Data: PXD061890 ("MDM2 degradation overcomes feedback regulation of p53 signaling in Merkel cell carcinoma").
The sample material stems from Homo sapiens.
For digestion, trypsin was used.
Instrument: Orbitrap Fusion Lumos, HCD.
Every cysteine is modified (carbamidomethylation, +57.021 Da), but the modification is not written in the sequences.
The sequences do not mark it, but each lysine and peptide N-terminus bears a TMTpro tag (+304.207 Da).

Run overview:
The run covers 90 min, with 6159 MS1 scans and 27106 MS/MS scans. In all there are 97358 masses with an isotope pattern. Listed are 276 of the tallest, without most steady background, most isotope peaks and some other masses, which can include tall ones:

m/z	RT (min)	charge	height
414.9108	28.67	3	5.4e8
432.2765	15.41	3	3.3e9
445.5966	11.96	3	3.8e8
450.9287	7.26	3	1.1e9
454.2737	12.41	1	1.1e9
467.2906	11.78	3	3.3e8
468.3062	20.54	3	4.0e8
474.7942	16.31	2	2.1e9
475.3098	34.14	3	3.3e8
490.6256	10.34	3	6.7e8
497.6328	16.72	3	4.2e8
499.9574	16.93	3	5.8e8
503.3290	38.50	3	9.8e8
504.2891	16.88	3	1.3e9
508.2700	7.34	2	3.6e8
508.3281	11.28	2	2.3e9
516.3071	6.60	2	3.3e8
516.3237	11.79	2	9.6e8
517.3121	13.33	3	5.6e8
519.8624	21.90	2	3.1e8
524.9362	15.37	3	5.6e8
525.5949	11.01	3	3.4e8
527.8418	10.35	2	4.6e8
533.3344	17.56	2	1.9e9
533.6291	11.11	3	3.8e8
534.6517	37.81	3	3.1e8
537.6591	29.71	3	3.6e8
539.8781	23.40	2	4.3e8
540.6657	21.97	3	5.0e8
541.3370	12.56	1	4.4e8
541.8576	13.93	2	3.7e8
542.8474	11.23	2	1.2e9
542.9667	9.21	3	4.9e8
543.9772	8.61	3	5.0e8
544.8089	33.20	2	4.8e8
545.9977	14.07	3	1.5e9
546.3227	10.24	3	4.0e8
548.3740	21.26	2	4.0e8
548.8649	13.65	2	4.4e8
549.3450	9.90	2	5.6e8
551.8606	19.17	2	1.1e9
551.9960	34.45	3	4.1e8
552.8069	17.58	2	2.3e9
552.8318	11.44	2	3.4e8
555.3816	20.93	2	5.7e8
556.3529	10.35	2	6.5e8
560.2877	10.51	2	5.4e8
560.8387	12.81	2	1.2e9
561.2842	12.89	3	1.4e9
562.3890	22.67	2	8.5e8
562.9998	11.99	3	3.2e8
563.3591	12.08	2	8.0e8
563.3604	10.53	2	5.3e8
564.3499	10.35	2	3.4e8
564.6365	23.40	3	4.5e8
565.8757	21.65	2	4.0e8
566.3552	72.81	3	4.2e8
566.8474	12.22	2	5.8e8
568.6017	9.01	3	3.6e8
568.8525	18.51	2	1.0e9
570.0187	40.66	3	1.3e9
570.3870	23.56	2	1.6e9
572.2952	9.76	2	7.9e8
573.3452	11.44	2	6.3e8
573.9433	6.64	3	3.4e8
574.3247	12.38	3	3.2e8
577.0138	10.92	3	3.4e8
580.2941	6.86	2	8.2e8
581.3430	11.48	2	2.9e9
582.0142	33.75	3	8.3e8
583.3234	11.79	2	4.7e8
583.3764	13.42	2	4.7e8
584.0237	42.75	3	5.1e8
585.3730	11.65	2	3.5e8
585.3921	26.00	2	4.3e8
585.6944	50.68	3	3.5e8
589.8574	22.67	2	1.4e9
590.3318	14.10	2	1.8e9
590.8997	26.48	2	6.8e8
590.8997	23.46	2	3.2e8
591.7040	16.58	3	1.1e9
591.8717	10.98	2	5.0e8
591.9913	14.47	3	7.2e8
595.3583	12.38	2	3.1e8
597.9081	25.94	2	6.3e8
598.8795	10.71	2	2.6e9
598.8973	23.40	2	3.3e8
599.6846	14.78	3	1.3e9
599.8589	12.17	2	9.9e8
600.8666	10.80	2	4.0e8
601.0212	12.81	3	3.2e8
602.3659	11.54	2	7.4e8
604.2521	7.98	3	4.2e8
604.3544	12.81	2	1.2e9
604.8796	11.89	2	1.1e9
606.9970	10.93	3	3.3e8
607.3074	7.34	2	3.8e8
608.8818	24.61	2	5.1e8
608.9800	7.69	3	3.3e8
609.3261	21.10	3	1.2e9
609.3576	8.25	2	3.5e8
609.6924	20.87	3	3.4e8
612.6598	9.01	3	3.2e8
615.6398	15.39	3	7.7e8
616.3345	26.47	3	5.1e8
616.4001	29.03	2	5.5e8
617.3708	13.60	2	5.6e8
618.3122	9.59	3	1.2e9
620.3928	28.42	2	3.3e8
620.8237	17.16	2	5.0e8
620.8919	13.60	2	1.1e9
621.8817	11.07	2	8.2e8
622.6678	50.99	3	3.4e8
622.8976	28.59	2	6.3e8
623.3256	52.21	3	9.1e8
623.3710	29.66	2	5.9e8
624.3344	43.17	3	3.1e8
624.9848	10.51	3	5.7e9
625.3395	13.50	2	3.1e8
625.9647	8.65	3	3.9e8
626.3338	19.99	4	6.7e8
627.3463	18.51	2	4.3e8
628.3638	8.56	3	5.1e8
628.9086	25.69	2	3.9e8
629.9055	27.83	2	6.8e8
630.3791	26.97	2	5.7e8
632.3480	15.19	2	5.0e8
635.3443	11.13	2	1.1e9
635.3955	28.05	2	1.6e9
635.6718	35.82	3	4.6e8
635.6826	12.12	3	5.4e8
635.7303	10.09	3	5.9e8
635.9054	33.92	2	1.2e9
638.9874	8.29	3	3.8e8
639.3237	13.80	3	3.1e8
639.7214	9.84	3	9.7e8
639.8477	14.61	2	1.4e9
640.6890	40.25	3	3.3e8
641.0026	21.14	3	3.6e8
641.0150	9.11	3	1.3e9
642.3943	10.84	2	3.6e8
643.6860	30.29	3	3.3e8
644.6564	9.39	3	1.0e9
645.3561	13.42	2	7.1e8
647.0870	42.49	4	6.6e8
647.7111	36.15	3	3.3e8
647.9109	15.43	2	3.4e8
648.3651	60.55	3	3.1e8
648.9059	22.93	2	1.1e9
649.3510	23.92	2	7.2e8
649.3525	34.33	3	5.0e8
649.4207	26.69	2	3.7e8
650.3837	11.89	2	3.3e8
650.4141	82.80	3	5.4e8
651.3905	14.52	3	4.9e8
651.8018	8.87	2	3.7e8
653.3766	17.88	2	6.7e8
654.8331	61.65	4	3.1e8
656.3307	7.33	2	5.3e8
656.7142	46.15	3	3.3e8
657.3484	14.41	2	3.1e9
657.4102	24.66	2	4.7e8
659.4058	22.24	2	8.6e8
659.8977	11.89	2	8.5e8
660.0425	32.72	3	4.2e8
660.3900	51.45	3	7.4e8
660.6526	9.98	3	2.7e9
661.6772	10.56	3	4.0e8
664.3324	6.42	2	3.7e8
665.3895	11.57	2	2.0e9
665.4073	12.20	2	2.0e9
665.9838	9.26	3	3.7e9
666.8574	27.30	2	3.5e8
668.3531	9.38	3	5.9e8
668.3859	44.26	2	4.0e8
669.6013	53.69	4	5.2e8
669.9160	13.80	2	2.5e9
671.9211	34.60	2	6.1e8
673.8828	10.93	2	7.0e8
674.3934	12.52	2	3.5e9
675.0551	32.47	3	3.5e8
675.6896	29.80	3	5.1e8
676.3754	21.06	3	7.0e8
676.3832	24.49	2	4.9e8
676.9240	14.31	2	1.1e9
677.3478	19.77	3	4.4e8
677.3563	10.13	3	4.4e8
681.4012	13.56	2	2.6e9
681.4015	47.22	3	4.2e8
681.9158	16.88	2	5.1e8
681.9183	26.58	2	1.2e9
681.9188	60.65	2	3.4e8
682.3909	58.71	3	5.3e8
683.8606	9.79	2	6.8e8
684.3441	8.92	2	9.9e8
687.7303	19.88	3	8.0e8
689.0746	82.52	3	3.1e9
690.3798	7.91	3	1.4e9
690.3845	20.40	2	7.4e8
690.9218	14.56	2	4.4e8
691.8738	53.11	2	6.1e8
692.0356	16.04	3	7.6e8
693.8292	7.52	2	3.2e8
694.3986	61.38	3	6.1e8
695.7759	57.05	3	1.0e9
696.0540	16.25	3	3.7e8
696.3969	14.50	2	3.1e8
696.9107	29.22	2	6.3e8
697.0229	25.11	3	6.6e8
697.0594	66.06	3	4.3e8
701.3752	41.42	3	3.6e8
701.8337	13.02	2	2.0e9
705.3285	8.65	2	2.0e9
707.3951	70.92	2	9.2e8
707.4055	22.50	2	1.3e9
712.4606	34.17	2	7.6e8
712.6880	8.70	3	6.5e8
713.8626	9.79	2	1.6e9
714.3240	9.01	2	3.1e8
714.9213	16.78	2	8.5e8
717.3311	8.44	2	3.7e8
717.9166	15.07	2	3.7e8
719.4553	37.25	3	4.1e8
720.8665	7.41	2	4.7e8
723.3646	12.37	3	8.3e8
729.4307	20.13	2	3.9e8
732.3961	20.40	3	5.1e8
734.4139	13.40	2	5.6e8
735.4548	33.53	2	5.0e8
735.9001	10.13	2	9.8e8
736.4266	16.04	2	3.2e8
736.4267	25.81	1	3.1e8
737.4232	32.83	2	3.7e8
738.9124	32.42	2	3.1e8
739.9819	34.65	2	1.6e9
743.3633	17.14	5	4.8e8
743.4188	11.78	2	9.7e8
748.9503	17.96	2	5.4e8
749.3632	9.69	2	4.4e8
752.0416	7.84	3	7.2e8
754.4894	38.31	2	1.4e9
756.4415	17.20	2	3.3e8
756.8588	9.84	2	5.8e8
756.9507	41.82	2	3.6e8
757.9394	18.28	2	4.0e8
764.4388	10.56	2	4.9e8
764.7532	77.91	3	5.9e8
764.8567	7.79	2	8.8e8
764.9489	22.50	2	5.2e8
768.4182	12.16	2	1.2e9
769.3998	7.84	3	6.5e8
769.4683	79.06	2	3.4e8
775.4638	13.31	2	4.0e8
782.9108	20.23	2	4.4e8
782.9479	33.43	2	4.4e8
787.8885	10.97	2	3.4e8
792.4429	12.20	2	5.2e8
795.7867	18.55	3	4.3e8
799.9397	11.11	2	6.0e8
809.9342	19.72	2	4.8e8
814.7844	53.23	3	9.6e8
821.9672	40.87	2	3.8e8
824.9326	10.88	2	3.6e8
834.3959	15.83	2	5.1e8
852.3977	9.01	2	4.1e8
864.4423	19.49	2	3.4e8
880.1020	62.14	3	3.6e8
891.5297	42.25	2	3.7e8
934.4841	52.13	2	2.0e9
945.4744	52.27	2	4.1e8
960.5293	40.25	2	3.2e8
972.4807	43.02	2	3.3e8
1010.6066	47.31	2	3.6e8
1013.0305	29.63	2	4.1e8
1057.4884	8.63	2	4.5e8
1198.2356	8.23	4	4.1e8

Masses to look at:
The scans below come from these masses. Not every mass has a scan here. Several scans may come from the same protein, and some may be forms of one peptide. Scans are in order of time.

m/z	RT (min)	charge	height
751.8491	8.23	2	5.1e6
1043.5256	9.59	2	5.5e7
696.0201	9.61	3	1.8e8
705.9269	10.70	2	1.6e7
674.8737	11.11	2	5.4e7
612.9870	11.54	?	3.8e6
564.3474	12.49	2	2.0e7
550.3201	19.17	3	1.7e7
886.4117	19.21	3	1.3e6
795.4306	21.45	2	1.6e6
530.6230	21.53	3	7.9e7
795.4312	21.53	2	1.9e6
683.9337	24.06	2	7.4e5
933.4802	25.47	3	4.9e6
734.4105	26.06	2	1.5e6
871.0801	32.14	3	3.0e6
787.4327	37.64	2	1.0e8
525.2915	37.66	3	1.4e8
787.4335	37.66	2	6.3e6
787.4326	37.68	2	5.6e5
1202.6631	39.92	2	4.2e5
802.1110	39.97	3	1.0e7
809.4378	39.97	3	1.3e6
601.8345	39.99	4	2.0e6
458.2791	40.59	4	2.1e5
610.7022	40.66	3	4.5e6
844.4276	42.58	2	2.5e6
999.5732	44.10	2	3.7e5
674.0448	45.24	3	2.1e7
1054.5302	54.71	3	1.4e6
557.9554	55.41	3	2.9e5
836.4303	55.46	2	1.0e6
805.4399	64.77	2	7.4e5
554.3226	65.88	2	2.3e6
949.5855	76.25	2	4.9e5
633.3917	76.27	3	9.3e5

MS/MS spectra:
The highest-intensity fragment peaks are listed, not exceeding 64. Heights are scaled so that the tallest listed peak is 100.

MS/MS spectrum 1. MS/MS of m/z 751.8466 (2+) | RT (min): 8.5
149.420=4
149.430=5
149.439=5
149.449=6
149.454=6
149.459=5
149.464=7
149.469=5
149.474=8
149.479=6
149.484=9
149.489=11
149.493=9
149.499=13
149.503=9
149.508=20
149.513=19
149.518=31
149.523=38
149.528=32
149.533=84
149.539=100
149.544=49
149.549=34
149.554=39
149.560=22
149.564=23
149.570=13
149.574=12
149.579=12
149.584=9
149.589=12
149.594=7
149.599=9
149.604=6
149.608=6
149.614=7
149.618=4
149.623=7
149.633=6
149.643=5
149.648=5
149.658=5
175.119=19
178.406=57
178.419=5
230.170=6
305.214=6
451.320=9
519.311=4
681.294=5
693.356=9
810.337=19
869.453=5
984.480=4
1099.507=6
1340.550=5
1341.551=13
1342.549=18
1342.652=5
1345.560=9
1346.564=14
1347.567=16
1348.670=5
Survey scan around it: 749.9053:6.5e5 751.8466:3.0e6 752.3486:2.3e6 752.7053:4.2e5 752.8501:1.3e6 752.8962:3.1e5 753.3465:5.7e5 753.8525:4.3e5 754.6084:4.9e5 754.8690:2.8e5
Assignment: CLDENNYDR
How sure: fairly high
Alternatives: none
From: Coiled-coil-helix-coiled-coil-helix domain-containing protein 7 (CHCHD7, Q9BUK0)
Ion assignments: 175.12 (y1), 305.21 (cleaved tag), 681.29 (y5), 693.36 (b3), 810.34 (y6)

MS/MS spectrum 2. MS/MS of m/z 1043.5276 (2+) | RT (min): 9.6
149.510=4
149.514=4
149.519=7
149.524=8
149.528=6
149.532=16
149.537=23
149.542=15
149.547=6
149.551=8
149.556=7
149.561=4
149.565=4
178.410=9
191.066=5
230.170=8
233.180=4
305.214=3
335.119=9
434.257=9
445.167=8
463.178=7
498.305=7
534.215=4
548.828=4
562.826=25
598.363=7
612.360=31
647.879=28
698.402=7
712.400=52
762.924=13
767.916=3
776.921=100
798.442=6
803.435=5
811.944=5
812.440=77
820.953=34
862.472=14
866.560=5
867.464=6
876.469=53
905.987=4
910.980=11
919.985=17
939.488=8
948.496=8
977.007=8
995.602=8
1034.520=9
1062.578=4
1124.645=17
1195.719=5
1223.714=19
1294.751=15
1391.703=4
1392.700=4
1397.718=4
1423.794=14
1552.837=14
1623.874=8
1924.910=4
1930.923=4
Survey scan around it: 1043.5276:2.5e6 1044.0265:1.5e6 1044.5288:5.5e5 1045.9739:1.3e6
Assignment: EKEEVAEEAQSGGD
How sure: high
Alternatives: none
From: Gamma-synuclein (SNCG, O76070)
Ion assignments: 191.07 (y2), 305.21 (cleaved tag), 335.12 (y4), 434.26 (b1), 445.17 (y5-H2O), 463.18 (y5), 534.22 (y6), 712.40 (b7 2+), 767.92 (b8-H2O 2+), 776.92 (b8 2+), 803.44 (b9-H2O 2+), 812.44 (b9 2+), 866.56 (b2), 867.46 (b10-H2O 2+), 876.47 (b10 2+), 910.98 (b11-H2O 2+), 919.99 (b11 2+), 939.49 (b12-H2O 2+), 948.50 (b12 2+), 977.01 (b13 2+), 995.60 (b3), 1034.52 (precursor-H2O 2+), 1124.65 (b4), 1195.72 (a5), 1223.71 (b5), 1294.75 (b6), 1423.79 (b7), 1552.84 (b8), 1623.87 (b9)

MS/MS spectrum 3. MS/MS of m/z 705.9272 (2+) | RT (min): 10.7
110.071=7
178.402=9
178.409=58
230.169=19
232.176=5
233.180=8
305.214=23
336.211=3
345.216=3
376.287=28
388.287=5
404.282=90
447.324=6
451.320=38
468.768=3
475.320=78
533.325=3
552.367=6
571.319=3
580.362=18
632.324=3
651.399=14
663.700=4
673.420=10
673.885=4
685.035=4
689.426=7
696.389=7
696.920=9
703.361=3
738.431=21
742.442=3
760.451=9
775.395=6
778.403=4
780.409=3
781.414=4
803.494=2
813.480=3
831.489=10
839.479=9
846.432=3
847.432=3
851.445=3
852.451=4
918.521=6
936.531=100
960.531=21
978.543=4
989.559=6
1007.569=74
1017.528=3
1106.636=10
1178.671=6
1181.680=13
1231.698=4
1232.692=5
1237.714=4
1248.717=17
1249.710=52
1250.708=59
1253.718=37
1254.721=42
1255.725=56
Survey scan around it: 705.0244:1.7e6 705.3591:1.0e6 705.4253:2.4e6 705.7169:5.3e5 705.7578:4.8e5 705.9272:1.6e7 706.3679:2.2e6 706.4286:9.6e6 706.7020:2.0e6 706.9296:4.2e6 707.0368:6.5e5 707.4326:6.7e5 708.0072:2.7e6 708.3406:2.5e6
Assignment: VAPTSAEK
How sure: high
Alternatives: none
From: G protein-regulated inducer of neurite outgrowth 1 (GPRIN1, Q7Z2K8)
Ion assignments: 305.21 (cleaved tag), 376.29 (a1), 404.28 (b1), 447.32 (a2), 451.32 (y1), 468.77 (y6 2+), 475.32 (b2), 580.36 (y2), 651.40 (y3), 673.42 (b4), 696.92 (precursor-H2O 2+), 738.43 (y4), 742.44 (b5-H2O), 760.45 (b5), 803.49 (a6), 813.48 (b6-H2O), 831.49 (b6), 839.48 (y5), 918.52 (y6-H2O), 936.53 (y6), 960.53 (b7), 989.56 (y7-H2O), 1007.57 (y7)

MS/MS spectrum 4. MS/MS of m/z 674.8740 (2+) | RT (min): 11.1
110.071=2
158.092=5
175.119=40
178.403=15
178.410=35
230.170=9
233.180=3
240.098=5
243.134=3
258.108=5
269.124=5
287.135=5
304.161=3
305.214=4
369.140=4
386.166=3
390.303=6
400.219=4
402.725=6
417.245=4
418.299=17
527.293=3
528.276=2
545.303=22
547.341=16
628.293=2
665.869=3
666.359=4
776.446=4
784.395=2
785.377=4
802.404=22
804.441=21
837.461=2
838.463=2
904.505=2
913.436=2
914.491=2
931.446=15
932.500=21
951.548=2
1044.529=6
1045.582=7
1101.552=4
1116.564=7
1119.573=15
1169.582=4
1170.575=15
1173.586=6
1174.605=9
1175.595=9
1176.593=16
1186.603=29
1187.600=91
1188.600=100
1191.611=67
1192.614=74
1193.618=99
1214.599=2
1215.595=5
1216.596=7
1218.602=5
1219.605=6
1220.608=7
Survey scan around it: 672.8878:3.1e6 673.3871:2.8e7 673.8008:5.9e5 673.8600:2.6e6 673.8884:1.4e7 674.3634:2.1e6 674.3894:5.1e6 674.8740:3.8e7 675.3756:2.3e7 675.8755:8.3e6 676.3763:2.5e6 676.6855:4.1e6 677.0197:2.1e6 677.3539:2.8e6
Assignment: LEQEQLER
How sure: high
Alternatives: none
From: Protein enabled homolog (ENAH, Q8N8S7)
Ion assignments: 158.09 (y1-NH3), 175.12 (y1), 287.14 (y2-NH3), 304.16 (y2), 305.21 (cleaved tag), 386.17 (int QEQ), 390.30 (a1), 400.22 (y3-NH3), 417.25 (y3), 418.30 (b1), 527.29 (y4-H2O), 528.28 (y4-NH3), 545.30 (y4), 547.34 (b2), 665.87 (precursor-H2O 2+), 666.36 (precursor-NH3 2+), 776.45 (a4), 784.40 (y6-H2O), 785.38 (y6-NH3), 802.40 (y6), 804.44 (b4), 904.51 (a5), 913.44 (y7-H2O), 914.49 (b5-H2O), 931.45 (y7), 932.50 (b5), 1045.58 (b6)

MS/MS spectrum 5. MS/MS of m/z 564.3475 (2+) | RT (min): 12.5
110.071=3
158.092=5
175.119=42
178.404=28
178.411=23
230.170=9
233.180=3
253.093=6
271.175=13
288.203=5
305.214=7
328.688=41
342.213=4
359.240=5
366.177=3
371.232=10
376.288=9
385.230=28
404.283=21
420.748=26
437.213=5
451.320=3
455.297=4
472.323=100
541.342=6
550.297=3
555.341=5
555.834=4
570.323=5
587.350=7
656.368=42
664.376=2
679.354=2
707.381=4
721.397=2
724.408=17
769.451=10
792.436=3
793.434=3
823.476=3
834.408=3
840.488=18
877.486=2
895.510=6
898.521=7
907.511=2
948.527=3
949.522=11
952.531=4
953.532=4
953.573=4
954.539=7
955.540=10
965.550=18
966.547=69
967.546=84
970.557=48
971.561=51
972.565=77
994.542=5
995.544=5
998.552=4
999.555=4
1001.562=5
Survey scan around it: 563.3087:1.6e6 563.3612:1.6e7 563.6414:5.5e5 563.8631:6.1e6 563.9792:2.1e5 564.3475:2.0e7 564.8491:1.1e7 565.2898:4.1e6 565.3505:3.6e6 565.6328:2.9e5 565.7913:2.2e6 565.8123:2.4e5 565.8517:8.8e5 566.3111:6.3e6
Assignment: VHDLALR
How sure: high
Alternatives: none
From: Putative RNA-binding protein Luc7-like 2 (LUC7L2, Q9Y383)
Ion assignments: 110.07 (imm(H)), 158.09 (y1-NH3), 175.12 (y1), 271.18 (y2-NH3), 288.20 (y2), 305.21 (cleaved tag), 342.21 (y3-NH3), 359.24 (y3), 366.18 (int HDL), 376.29 (a1), 385.23 (b4 2+), 404.28 (b1), 420.75 (b5 2+), 437.21 (int HDLA), 455.30 (y4-NH3), 472.32 (y4), 541.34 (b2), 555.34 (precursor-H2O 2+), 555.83 (precursor-NH3 2+), 570.32 (y5-NH3), 587.35 (y5), 656.37 (b3), 707.38 (y6-NH3), 724.41 (y6), 769.45 (b4), 840.49 (b5), 953.57 (b6)

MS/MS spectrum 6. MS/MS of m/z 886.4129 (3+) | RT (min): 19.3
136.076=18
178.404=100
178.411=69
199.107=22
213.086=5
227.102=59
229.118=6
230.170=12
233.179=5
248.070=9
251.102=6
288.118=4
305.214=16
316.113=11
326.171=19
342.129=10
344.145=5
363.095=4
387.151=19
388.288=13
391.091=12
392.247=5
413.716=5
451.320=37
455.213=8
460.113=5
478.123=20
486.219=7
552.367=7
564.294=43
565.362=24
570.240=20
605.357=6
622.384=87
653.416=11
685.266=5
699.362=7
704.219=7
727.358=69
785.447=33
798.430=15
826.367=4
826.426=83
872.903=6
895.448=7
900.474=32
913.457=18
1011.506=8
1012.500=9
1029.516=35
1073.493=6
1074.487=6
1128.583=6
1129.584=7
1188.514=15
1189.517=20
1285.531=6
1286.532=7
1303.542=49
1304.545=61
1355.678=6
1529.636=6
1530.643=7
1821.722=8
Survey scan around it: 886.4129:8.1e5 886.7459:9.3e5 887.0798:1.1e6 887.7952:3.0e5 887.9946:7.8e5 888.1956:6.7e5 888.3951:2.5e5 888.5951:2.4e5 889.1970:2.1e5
Assignment: SGDYVSCDDPEVEDYGNK
How sure: high
Alternatives: none
From: Tubulin polyglutamylase TTLL5 (TTLL5, Q6EMB2)
Ion assignments: 136.08 (imm(Y)), 199.11 (int PE-CO), 213.09 (int DP), 227.10 (int PE), 229.12 (int EV), 248.07 (int SC), 305.21 (cleaved tag), 326.17 (int PEV), 342.13 (int DPE), 344.15 (int VED), 363.10 (int SCD), 391.09 (int CDD), 392.25 (b1), 451.32 (y1), 455.21 (int PEVE), 478.12 (int SCDD), 564.29 (b3), 565.36 (y2), 570.24 (int PEVED), 605.36 (y3-NH3), 622.38 (y3), 699.36 (a4), 727.36 (b4), 785.45 (y4), 798.43 (a5), 826.43 (b5), 895.45 (b6-H2O), 900.47 (y5), 913.46 (b6), 1011.51 (y6-H2O), 1012.50 (y6-H2O isotope), 1029.52 (y6), 1073.49 (b7), 1128.58 (y7), 1129.58 (y7 isotope), 1188.51 (b8), 1189.52 (b8 isotope), 1285.53 (b9-H2O), 1286.53 (b9-H2O isotope), 1303.54 (b9), 1304.55 (b9 isotope), 1529.64 (b11), 1530.64 (b11 isotope)

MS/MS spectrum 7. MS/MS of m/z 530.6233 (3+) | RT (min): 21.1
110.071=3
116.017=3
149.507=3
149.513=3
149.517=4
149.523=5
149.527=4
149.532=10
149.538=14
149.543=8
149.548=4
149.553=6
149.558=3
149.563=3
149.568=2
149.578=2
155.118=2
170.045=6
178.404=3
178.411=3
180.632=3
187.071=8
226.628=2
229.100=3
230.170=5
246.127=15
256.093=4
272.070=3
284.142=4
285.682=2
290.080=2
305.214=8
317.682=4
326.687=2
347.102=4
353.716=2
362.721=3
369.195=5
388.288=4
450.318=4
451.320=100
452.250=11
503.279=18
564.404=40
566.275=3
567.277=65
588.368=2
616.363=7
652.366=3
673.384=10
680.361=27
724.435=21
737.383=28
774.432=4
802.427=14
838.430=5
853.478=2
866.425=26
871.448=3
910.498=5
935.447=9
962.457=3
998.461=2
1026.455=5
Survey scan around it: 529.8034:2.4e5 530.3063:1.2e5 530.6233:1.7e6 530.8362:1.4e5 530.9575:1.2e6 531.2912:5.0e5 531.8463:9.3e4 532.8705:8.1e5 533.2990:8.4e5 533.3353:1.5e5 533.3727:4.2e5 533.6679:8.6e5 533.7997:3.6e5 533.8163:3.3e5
Assignment: M[Oxidation]DLGECLK
How sure: high
Alternatives: none
From: Putative RNA-binding protein Luc7-like 2 (LUC7L2, Q9Y383)
Ion assignments: 187.07 (int GE), 272.07 (int EC-H2O), 290.08 (int EC), 305.21 (cleaved tag), 347.10 (int GEC), 362.72 (y3 2+), 451.32 (y1), 452.25 (b1), 503.28 (b2-CH4SO), 564.40 (y2), 567.28 (b2), 616.36 (b3-CH4SO), 652.37 (a3), 673.38 (b4-CH4SO), 680.36 (b3), 724.44 (y3), 737.38 (b4), 802.43 (b5-CH4SO), 838.43 (a5), 853.48 (y4), 866.43 (b5), 910.50 (y5), 962.46 (b6-CH4SO), 998.46 (a6), 1026.46 (b6)

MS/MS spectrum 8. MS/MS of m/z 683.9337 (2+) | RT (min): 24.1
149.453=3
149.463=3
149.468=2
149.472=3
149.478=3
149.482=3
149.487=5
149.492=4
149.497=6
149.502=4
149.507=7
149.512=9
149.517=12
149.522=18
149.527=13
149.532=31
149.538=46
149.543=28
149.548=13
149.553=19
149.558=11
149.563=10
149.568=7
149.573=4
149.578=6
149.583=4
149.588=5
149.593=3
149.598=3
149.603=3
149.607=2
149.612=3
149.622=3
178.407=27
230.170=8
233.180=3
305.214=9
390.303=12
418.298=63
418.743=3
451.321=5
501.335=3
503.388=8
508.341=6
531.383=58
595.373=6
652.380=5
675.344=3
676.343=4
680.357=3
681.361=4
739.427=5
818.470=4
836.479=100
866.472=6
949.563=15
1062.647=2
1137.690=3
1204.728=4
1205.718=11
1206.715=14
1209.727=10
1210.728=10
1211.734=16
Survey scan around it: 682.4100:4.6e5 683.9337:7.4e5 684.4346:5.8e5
Assignment: LIPGSSGK
How sure: high
Alternatives: none
From: G protein-regulated inducer of neurite outgrowth 1 (GPRIN1, Q7Z2K8)
Ion assignments: 305.21 (cleaved tag), 390.30 (a1), 418.30 (b1), 418.74 (y6 2+), 451.32 (y1), 503.39 (a2), 508.34 (y2), 531.38 (b2), 595.37 (y3), 739.43 (y5), 818.47 (y6-H2O), 836.48 (y6), 949.56 (y7)

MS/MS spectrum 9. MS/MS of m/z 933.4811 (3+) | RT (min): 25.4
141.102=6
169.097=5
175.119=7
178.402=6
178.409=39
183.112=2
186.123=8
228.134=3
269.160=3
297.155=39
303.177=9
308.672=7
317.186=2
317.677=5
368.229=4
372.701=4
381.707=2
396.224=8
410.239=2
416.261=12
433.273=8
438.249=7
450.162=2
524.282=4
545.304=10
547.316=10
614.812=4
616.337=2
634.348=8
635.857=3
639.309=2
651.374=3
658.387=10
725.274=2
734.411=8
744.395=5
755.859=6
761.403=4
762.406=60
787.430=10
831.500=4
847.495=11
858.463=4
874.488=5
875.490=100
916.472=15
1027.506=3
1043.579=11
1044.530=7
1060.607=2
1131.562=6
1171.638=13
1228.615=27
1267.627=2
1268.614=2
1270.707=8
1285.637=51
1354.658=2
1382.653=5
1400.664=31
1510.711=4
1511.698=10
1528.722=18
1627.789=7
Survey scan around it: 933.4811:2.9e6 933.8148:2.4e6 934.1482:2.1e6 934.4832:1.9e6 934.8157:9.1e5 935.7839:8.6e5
Assignment: QNSQLPAQVQN[Deamidated]GPSQEELEIQR
How sure: high
Alternatives: none
From: Protein enabled homolog (ENAH, Q8N8S7)
Ion assignments: 141.10 (int PA-CO), 169.10 (int PA), 175.12 (y1), 228.13 (int QV), 297.16 (int PAQ), 303.18 (y2), 396.22 (int PAQV), 410.24 (int QLPA), 416.26 (y3), 433.27 (b1), 524.28 (int PAQVQ), 545.30 (y4), 547.32 (b2), 614.81 (y10 2+), 616.34 (b3-H2O), 634.35 (b3), 639.31 (int PAQVQN[Deamidated]), 658.39 (y5), 734.41 (a4), 744.40 (b4-H2O), 755.86 (y13-H2O 2+), 762.41 (b4), 787.43 (y6), 847.50 (a5), 858.46 (b5-NH3), 875.49 (b5), 916.47 (y7), 1027.51 (y8-NH3), 1043.58 (b7), 1044.53 (y8), 1131.56 (y9), 1171.64 (b8), 1228.62 (y10), 1267.63 (y11-H2O), 1268.61 (y11-NH3), 1270.71 (b9), 1285.64 (y11), 1382.65 (y12-H2O), 1400.66 (y12), 1510.71 (y13-H2O), 1511.70 (y13-NH3), 1528.72 (y13), 1627.79 (y14)

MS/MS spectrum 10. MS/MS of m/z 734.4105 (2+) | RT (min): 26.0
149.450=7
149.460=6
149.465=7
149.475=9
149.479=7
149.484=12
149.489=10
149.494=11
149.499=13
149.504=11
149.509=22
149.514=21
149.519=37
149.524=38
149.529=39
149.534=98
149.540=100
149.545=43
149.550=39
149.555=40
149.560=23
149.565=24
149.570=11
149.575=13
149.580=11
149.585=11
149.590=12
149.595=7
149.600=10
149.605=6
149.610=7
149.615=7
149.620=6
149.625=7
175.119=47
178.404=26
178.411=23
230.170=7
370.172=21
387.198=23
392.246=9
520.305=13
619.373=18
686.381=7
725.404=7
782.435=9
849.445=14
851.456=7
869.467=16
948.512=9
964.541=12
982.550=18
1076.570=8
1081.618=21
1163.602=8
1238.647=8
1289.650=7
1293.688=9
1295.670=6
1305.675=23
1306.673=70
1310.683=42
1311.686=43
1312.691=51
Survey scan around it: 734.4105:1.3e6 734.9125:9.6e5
Assignment: SQVYSLVPDR
How sure: high
Alternatives: none
From: Winged helix repair factor 1 (WHR1, P49842)
Ion assignments: 175.12 (y1), 370.17 (y3-NH3), 387.20 (y3), 392.25 (b1), 520.31 (b2), 619.37 (b3), 686.38 (y6), 725.40 (precursor-H2O 2+), 782.44 (b4), 849.45 (y7), 851.46 (b5-H2O), 869.47 (b5), 948.51 (y8), 964.54 (b6-H2O), 982.55 (b6), 1076.57 (y9), 1081.62 (b7), 1293.69 (b9)

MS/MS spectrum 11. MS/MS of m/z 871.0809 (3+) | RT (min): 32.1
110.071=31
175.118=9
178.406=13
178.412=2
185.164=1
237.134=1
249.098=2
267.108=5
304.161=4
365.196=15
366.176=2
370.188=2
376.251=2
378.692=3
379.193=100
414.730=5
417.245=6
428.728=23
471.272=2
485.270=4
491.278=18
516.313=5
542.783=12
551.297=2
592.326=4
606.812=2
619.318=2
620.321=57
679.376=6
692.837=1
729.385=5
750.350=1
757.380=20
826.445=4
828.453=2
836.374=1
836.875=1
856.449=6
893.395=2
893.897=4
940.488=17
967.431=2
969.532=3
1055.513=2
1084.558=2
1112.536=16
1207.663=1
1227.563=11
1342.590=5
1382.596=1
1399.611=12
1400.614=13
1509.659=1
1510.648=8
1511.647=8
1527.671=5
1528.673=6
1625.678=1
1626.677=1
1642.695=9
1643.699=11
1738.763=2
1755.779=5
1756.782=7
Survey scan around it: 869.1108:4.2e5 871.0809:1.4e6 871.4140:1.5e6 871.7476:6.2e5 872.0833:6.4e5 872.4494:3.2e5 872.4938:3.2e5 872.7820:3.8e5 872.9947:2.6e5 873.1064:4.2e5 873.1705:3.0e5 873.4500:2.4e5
Assignment: ADEHVIDQGDDGDNFYVIER
How sure: high
Alternatives: none
From: cAMP-dependent protein kinase type II-alpha regulatory subunit (PRKAR2A, P13861)
Ion assignments: 110.07 (imm(H)), 175.12 (y1), 237.13 (int HV), 249.10 (int EH-H2O), 267.11 (int EH), 304.16 (y2), 366.18 (int EHV), 370.19 (b4-H2O 2+), 376.25 (b1), 379.19 (b4 2+), 417.25 (y3), 428.73 (b5 2+), 485.27 (b6 2+), 491.28 (b2), 516.31 (y4), 542.78 (b7 2+), 592.33 (a3), 606.81 (b8 2+), 620.32 (b3), 679.38 (y5), 692.84 (b10 2+), 729.39 (a4), 750.35 (b11 2+), 757.38 (b4), 826.45 (y6), 828.45 (a5), 836.37 (b13 2+), 836.88 (b13 2+ isotope), 856.45 (b5), 893.40 (b14 2+), 893.90 (b14 2+ isotope), 940.49 (y7), 969.53 (b6), 1055.51 (y8), 1084.56 (b7), 1112.54 (y9), 1227.56 (y10), 1342.59 (y11), 1382.60 (y12-NH3), 1399.61 (y12), 1400.61 (y12 isotope), 1509.66 (y13-H2O), 1510.65 (y13-NH3), 1511.65 (y13-NH3 isotope), 1527.67 (y13), 1528.67 (y13 isotope), 1625.68 (y14-NH3), 1626.68 (y14-NH3 isotope), 1642.70 (y14), 1643.70 (y14 isotope), 1738.76 (y15-NH3), 1755.78 (y15), 1756.78 (y15 isotope)

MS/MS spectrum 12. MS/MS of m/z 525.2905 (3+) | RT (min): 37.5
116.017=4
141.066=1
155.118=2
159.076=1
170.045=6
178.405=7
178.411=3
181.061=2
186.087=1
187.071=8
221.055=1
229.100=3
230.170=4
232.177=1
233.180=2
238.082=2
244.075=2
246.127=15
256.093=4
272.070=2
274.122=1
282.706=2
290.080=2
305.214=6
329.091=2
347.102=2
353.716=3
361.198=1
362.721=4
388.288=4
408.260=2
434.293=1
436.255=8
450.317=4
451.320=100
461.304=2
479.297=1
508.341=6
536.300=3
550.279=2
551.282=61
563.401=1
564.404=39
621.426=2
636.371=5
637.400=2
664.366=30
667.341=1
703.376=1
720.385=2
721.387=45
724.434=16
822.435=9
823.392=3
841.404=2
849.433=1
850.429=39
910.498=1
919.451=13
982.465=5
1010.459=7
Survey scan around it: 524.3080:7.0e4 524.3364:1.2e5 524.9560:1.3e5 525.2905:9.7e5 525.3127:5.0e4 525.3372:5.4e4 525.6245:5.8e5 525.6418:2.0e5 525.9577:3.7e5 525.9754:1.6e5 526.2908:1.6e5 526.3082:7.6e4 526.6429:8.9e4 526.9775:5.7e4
Relative to scan 7, the neutral mass is about 16.00 Da lighter. Recurring here: that scan's y1, y2, y3, y3 2+ and y5. Shifted by that mass: scan 7's b1 to 436.26, b2 to 551.28, b3 to 664.37, b4 to 721.39, b5 to 850.43.
Assignment: MDLGECLK
How sure: high
Alternatives: none
From: Putative RNA-binding protein Luc7-like 2 (LUC7L2, Q9Y383)
Ion assignments: 159.08 (int GE-CO), 187.07 (int GE), 246.13 (int CL-CO), 272.07 (int EC-H2O), 274.12 (int CL), 282.71 (y2 2+), 290.08 (int EC), 305.21 (cleaved tag), 329.09 (int GEC-H2O), 347.10 (int GEC), 362.72 (y3 2+), 408.26 (a1), 434.29 (y1-NH3), 436.26 (b1), 451.32 (y1), 551.28 (b2), 564.40 (y2), 636.37 (a3), 664.37 (b3), 703.38 (b4-H2O), 721.39 (b4), 724.43 (y3), 822.44 (a5), 850.43 (b5), 910.50 (y5), 982.47 (a6), 1010.46 (b6)

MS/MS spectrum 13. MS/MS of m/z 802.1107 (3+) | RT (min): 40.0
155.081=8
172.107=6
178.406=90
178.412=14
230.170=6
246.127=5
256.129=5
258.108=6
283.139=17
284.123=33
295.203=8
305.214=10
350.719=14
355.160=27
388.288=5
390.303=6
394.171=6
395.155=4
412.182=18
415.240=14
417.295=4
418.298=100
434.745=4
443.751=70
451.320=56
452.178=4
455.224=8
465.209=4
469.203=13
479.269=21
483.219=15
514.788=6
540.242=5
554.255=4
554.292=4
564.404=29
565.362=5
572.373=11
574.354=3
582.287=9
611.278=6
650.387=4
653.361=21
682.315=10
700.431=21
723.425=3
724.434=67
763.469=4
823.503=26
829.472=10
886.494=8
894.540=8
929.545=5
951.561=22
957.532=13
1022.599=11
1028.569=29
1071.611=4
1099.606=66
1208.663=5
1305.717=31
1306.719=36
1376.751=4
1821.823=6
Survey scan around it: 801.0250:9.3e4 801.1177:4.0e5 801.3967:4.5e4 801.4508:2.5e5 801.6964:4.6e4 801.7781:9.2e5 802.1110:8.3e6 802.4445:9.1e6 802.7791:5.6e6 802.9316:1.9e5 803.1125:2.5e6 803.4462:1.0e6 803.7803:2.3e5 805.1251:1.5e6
Assignment: LPGQEGAAAPGEAGAVCLK
How sure: high
Alternatives: none
From: G protein-regulated inducer of neurite outgrowth 1 (GPRIN1, Q7Z2K8)
Ion assignments: 155.08 (int PG), 258.11 (int QE), 283.14 (int PGQ), 284.12 (int PGE), 305.21 (cleaved tag), 355.16 (int APGE), 390.30 (a1), 412.18 (int PGQE), 418.30 (b1), 451.32 (y1), 469.20 (int PGQEG), 483.22 (int PGEAGA), 540.24 (int PGQEGA), 564.40 (y2), 572.37 (b3), 653.36 (y10 2+), 700.43 (b4), 724.43 (y3), 823.50 (y4), 829.47 (b5), 886.49 (b6), 894.54 (y5), 951.56 (y6), 957.53 (b7), 1022.60 (y7), 1028.57 (b8), 1071.61 (a9), 1099.61 (b9), 1208.66 (y9), 1305.72 (y10), 1306.72 (y10 isotope), 1376.75 (y11)

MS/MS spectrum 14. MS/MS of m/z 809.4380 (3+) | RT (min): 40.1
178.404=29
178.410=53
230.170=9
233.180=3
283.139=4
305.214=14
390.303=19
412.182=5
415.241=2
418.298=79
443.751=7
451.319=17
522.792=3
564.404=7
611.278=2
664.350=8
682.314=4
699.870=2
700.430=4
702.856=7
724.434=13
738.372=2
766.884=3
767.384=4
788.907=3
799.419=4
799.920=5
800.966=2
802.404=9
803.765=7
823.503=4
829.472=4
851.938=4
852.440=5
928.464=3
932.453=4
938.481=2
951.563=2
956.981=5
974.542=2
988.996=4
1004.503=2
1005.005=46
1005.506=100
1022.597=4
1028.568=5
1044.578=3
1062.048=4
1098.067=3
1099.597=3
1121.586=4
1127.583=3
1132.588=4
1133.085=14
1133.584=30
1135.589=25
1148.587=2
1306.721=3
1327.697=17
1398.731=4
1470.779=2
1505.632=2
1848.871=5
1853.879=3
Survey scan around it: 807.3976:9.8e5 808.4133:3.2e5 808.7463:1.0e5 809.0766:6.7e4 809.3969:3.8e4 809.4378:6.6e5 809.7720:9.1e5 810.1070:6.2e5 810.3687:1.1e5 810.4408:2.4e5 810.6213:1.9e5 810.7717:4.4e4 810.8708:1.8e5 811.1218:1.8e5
Compared with scan 13, this peptide measures about 21.98 Da heavier. The peaks in common include scan 13's b8, b9, y1, y2, y3, y4, y6 and y7. Moved by the same mass, divided by the ion's charge: scan 13's y10 to 1327.70, y10 2+ to 664.35, y11 to 1398.73.
Assignment: LPGQEGAAAPGEAGAVCLK + a sodium ion in place of a proton (+21.982 Da) (site open)
How sure: fairly high
Alternatives: none
From: G protein-regulated inducer of neurite outgrowth 1 (GPRIN1, Q7Z2K8)
Ion assignments: 283.14 (int PGQ), 305.21 (cleaved tag), 390.30 (a1), 412.18 (int PGQE), 418.30 (b1), 451.32 (y1), 564.40 (y2), 664.35 (y10 2+), 699.87 (y11 2+), 700.43 (b4), 724.43 (y3), 799.42 (y14 2+), 799.92 (y14 2+ isotope), 803.77 (precursor-NH3 3+), 823.50 (y4), 829.47 (b5), 951.56 (y6), 1005.01 (y18 2+), 1005.51 (y18 2+ isotope), 1022.60 (y7), 1028.57 (b8), 1099.60 (b9), 1327.70 (y10), 1398.73 (y11)

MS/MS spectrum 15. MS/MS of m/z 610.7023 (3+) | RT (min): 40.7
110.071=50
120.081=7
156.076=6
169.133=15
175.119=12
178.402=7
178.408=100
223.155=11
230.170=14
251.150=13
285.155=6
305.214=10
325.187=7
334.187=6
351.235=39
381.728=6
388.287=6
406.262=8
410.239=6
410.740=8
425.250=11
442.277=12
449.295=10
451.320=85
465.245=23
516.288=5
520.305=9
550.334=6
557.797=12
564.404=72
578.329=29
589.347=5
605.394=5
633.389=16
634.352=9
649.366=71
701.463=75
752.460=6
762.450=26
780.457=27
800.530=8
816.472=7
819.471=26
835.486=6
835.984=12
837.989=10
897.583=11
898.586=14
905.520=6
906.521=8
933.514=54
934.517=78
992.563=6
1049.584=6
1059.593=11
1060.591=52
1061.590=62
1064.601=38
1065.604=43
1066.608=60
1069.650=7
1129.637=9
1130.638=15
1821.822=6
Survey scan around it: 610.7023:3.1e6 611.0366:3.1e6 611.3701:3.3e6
Assignment: CIAIGNPVHLK
How sure: high
Alternatives: none
From: Zinc finger homeobox protein 4 (ZFHX4, Q86UP3)
Ion assignments: 110.07 (imm(H)), 223.16 (int HL-CO), 251.15 (int HL), 285.16 (int IGN), 305.21 (cleaved tag), 334.19 (int PVH), 351.24 (y3 2+), 449.30 (y5 2+), 451.32 (y1), 465.25 (b1), 550.33 (a2), 564.40 (y2), 578.33 (b2), 649.37 (b3), 701.46 (y3), 762.45 (b4), 800.53 (y4), 819.47 (b5), 897.58 (y5), 905.52 (a6), 933.51 (b6), 1129.64 (b8)

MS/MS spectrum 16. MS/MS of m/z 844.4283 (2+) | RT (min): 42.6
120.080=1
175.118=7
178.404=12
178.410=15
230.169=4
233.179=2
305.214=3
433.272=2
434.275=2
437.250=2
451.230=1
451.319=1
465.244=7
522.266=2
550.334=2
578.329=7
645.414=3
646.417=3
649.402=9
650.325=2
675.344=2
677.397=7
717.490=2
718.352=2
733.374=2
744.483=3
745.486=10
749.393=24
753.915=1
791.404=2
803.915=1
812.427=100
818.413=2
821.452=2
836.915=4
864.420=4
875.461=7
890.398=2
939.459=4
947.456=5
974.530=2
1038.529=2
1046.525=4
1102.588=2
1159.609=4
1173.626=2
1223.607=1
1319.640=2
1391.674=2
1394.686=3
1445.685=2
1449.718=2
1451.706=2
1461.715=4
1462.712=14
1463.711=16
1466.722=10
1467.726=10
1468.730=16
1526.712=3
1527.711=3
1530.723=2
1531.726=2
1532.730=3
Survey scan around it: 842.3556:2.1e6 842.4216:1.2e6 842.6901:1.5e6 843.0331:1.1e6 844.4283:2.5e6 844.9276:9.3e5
Assignment: CLVM[Oxidation]DVQAFER
How sure: high
Alternatives: none
From: cAMP-dependent protein kinase type II-alpha regulatory subunit (PRKAR2A, P13861)
Ion assignments: 120.08 (imm(F)), 175.12 (y1), 305.21 (cleaved tag), 437.25 (a1), 451.23 (y3), 465.24 (b1), 522.27 (y4), 550.33 (a2), 578.33 (b2), 649.40 (a3), 650.33 (y5), 677.40 (b3), 749.39 (y6), 812.43 (precursor-CH4SO 2+), 864.42 (y7), 875.46 (b5-CH4SO), 939.46 (b5), 947.46 (y8-CH4SO), 974.53 (b6-CH4SO), 1038.53 (b6), 1046.53 (y9-CH4SO), 1102.59 (b7-CH4SO), 1159.61 (y10-CH4SO), 1173.63 (b8-CH4SO), 1223.61 (y10)

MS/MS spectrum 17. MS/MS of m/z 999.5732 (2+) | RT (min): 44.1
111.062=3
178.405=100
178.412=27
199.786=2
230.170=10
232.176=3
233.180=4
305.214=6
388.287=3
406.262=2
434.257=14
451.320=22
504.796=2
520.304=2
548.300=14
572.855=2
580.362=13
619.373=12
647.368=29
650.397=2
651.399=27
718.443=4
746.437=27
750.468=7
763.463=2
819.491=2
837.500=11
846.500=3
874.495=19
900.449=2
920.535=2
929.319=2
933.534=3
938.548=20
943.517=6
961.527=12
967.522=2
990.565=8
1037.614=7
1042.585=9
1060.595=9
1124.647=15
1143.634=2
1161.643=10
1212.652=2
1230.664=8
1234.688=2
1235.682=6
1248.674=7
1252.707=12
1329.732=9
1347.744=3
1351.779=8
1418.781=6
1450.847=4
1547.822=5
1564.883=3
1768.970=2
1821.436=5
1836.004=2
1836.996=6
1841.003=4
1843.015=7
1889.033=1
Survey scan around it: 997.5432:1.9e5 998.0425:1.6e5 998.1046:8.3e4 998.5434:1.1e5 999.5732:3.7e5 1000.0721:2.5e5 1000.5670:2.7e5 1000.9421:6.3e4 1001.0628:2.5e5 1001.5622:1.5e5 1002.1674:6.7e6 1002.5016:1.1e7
Assignment: ENVVQSVTSVAEK
How sure: high
Alternatives: none
From: Gamma-synuclein (SNCG, O76070)
Ion assignments: 305.21 (cleaved tag), 406.26 (a1), 434.26 (b1), 451.32 (y1), 520.30 (a2), 548.30 (b2), 580.36 (y2), 619.37 (a3), 647.37 (b3), 651.40 (y3), 718.44 (a4), 746.44 (b4), 750.47 (y4), 819.49 (y5-H2O), 837.50 (y5), 846.50 (a5), 874.50 (b5), 920.54 (y6-H2O), 933.53 (a6), 938.55 (y6), 943.52 (b6-H2O), 961.53 (b6), 990.57 (precursor-H2O 2+), 1037.61 (y7), 1042.59 (b7-H2O), 1060.60 (b7), 1124.65 (y8), 1143.63 (b8-H2O), 1161.64 (b8), 1230.66 (b9-H2O), 1234.69 (y9-H2O), 1235.68 (y9-NH3), 1248.67 (b9), 1252.71 (y9), 1329.73 (b10-H2O), 1347.74 (b10), 1351.78 (y10), 1418.78 (b11), 1450.85 (y11), 1547.82 (b12), 1564.88 (y12)

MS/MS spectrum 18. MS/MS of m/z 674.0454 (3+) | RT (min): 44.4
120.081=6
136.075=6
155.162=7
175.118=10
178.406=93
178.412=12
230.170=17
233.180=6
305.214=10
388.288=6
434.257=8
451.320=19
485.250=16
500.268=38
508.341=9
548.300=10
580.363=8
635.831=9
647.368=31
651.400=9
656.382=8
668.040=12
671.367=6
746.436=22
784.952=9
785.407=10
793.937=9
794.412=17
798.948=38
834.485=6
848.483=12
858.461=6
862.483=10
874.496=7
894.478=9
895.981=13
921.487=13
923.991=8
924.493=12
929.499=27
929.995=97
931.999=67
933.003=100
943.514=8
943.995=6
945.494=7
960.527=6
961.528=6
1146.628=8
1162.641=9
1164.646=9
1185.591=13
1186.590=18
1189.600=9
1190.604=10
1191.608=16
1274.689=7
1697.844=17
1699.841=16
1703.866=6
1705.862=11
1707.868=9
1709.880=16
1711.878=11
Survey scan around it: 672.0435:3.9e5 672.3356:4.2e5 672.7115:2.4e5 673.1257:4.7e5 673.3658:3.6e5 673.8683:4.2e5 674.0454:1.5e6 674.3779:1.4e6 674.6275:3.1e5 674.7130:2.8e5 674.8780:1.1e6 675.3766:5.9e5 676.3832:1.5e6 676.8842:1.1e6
Assignment: no peptide assigned

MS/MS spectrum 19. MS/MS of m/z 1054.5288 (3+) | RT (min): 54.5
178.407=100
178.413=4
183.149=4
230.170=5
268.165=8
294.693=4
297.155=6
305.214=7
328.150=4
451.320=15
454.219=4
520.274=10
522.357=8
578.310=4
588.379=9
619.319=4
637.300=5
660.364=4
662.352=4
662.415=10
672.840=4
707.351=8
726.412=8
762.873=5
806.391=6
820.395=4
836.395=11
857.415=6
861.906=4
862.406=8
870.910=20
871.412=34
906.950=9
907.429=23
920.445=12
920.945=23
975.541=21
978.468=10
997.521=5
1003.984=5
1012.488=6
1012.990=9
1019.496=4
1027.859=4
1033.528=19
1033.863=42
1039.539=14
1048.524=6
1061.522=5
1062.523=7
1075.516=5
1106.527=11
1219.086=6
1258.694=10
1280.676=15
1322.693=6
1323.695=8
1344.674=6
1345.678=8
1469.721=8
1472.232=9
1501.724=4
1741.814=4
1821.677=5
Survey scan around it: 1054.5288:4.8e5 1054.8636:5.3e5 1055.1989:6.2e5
Assignment: no confident match

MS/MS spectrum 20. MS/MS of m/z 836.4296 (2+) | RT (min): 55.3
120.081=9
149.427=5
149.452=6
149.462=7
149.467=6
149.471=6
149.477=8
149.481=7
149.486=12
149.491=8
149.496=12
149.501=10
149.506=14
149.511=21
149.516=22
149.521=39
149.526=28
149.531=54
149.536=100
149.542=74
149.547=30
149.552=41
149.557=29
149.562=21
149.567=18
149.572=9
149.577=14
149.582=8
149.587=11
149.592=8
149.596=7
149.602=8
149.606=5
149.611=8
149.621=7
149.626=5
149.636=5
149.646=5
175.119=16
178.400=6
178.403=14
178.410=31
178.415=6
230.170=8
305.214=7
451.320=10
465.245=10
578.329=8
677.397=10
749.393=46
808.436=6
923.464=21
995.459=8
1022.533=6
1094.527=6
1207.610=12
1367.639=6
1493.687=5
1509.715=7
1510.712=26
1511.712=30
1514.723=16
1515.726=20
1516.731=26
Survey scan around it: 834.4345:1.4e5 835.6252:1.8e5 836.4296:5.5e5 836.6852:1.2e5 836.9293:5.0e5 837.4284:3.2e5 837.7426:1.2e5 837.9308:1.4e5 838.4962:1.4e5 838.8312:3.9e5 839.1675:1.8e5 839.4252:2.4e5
Compared with scan 16, the neutral mass is about 16.00 Da lighter. Recurring here: scan 16's b1, b2, b3, y1 and y6. Moved by the same mass: that scan's b5 to 923.46, b6 to 1022.53, y10 to 1207.61.
Assignment: CLVMDVQAFER
How sure: fairly high
Alternatives: none
From: cAMP-dependent protein kinase type II-alpha regulatory subunit (PRKAR2A, P13861)
Ion assignments: 120.08 (imm(F)), 175.12 (y1), 305.21 (cleaved tag), 465.25 (b1), 578.33 (b2), 677.40 (b3), 749.39 (y6), 808.44 (b4), 923.46 (b5), 995.46 (y8), 1022.53 (b6), 1094.53 (y9), 1207.61 (y10)

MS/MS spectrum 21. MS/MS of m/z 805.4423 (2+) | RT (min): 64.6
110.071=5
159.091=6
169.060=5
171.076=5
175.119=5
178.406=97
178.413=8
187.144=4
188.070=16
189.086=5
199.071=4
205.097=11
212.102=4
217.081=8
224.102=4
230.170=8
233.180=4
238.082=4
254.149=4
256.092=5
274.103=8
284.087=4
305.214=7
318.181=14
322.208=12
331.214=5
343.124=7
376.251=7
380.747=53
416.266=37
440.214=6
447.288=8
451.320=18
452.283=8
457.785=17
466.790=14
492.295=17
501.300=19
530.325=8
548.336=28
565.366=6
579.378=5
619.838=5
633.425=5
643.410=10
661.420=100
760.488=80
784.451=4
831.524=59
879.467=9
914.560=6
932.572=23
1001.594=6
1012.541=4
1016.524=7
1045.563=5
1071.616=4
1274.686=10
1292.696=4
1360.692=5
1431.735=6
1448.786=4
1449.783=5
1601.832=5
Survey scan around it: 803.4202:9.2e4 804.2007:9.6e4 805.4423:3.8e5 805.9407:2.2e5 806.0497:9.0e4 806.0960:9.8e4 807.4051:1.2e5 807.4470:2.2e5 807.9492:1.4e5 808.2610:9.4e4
Assignment: AATIVATSEGSLW
How sure: high
Alternatives: none
From: cAMP-dependent protein kinase type II-alpha regulatory subunit (PRKAR2A, P13861)
Ion assignments: 159.09 (imm(W)), 171.08 (int TS-H2O), 189.09 (int TS), 199.07 (int SE-H2O), 205.10 (y1), 217.08 (int SE), 256.09 (int SEG-H2O), 274.10 (int SEG), 305.21 (cleaved tag), 318.18 (y2), 376.25 (b1), 447.29 (b2), 530.33 (b3-H2O), 548.34 (b3), 633.43 (a4), 643.41 (b4-H2O), 661.42 (b4), 760.49 (b5), 831.52 (b6), 914.56 (b7-H2O), 932.57 (b7), 1001.59 (b8-H2O), 1274.69 (b11-H2O), 1292.70 (b11)

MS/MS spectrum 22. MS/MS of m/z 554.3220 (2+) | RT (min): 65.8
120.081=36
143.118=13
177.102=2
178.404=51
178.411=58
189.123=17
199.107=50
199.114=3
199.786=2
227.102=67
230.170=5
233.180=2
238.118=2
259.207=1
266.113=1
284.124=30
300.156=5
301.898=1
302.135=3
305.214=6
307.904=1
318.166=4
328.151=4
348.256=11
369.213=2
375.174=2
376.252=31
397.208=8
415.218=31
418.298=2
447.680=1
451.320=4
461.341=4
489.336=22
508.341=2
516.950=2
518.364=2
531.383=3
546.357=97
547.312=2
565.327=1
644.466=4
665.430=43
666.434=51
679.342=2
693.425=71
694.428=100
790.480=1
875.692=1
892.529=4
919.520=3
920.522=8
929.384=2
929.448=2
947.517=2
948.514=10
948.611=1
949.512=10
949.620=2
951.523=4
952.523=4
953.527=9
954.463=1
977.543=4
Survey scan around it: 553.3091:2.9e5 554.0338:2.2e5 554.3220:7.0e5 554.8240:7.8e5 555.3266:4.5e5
Assignment: ALGFPEGL
How sure: high
Alternatives: none
From: UV excision repair protein RAD23 homolog B (RAD23B, P54727)
Ion assignments: 120.08 (imm(F)), 189.12 (y2), 266.11 (int PEG-H2O), 284.12 (int PEG), 300.16 (y3-H2O), 305.21 (cleaved tag), 318.17 (y3), 348.26 (a1), 376.25 (b1), 397.21 (y4-H2O), 415.22 (y4), 461.34 (a2), 489.34 (b2), 518.36 (a3), 546.36 (b3), 665.43 (a4), 693.43 (b4), 790.48 (b5), 919.52 (b6)

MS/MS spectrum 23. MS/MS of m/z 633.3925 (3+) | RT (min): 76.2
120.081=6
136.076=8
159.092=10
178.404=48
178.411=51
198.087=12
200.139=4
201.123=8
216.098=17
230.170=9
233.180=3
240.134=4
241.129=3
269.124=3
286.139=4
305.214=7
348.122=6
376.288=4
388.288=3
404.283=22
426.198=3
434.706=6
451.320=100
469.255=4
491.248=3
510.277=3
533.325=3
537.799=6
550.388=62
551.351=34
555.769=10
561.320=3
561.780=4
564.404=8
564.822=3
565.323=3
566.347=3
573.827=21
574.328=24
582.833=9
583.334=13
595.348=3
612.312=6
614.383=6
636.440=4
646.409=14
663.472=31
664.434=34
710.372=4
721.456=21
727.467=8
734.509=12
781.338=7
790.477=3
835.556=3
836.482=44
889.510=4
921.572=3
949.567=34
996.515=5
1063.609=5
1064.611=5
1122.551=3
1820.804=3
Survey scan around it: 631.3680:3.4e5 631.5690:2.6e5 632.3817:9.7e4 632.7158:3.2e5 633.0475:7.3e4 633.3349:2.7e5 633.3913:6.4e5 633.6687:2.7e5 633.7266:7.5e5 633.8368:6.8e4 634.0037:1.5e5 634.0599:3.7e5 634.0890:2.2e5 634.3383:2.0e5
Assignment: VFIGN[Deamidated]LNTALVK
How sure: fairly high
Alternatives: none
From: RNA-binding protein Raly (RALY, Q9UKM9) (or a close relative)
Ion assignments: 120.08 (imm(F)), 198.09 (int NT-H2O), 216.10 (int NT), 286.14 (int IGN[Deamidated]), 305.21 (cleaved tag), 376.29 (a1), 404.28 (b1), 451.32 (y1), 550.39 (y2), 551.35 (b2), 636.44 (a3), 663.47 (y3), 664.43 (b3), 721.46 (b4), 734.51 (y4), 835.56 (y5), 836.48 (b5), 921.57 (a6), 949.57 (b6), 1063.61 (b7), 1064.61 (b7 isotope)

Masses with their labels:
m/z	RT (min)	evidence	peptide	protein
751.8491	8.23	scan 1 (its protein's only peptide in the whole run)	CLDENNYDR	CHCHD7 (rests on one peptide)
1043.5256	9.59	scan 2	EKEEVAEEAQSGGD	SNCG
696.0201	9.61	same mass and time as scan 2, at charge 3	EKEEVAEEAQSGGD	SNCG
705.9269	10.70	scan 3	VAPTSAEK	GPRIN1
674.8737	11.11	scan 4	LEQEQLER	ENAH
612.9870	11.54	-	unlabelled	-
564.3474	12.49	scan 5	VHDLALR	LUC7L2
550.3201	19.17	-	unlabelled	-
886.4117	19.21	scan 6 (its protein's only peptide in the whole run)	SGDYVSCDDPEVEDYGNK	TTLL5 (rests on one peptide)
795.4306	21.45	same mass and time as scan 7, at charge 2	M[Oxidation]DLGECLK	LUC7L2
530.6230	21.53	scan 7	M[Oxidation]DLGECLK	LUC7L2
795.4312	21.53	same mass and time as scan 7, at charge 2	M[Oxidation]DLGECLK	LUC7L2
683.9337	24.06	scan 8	LIPGSSGK	GPRIN1
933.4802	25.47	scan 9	QNSQLPAQVQN[Deamidated]GPSQEELEIQR	ENAH
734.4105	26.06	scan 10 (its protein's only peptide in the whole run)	SQVYSLVPDR	WHR1 (rests on one peptide)
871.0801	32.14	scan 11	ADEHVIDQGDDGDNFYVIER	PRKAR2A
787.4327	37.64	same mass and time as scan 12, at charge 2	MDLGECLK	LUC7L2
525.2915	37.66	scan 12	MDLGECLK	LUC7L2
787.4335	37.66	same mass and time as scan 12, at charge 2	MDLGECLK	LUC7L2
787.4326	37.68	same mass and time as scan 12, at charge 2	MDLGECLK	LUC7L2
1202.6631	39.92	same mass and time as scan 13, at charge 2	LPGQEGAAAPGEAGAVCLK	GPRIN1
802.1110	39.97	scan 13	LPGQEGAAAPGEAGAVCLK	GPRIN1
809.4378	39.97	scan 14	LPGQEGAAAPGEAGAVCLK, carrying a sodium ion in place of a proton (+21.982 Da) at an undetermined site	GPRIN1
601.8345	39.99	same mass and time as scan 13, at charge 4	LPGQEGAAAPGEAGAVCLK	GPRIN1
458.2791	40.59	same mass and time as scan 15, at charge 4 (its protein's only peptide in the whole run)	CIAIGNPVHLK	ZFHX4 (rests on one peptide)
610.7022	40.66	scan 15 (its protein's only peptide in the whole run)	CIAIGNPVHLK	ZFHX4 (rests on one peptide)
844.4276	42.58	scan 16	CLVM[Oxidation]DVQAFER	PRKAR2A
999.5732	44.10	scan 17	ENVVQSVTSVAEK	SNCG
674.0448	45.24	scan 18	unlabelled	-
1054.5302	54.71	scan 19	unlabelled	-
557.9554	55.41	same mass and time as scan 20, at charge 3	CLVMDVQAFER	PRKAR2A
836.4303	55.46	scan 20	CLVMDVQAFER	PRKAR2A
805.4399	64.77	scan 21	AATIVATSEGSLW	PRKAR2A
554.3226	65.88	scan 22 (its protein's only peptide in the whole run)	ALGFPEGL	RAD23B (rests on one peptide)
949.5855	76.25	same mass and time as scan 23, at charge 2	VFIGN[Deamidated]LNTALVK	RALY (or a close relative)
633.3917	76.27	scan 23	VFIGN[Deamidated]LNTALVK	RALY (or a close relative)

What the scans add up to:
- Scans 2 and 17: 2 peptides of Gamma-synuclein (SNCG, O76070). These scans cover residues 46-58 and 114-127 of its 127 residues.
- Scans 3, 8, 13 and 14: 3 peptides of G protein-regulated inducer of neurite outgrowth 1 (GPRIN1, Q7Z2K8). These scans cover residues 273-280, 321-328 and 642-660 of its 1008 residues.
- Scans 4 and 9: 2 peptides of Protein enabled homolog (ENAH, Q8N8S7). These scans cover residues 123-144 and 186-193 of its 591 residues.
- Scans 5, 7 and 12: 2 peptides of Putative RNA-binding protein Luc7-like 2 (LUC7L2, Q9Y383). These scans cover residues 54-68 of its 392 residues.
- Scans 11, 16, 20 and 21: 3 peptides of cAMP-dependent protein kinase type II-alpha regulatory subunit (PRKAR2A, P13861). These scans cover residues 162-181, 218-230 and 359-369 of its 404 residues.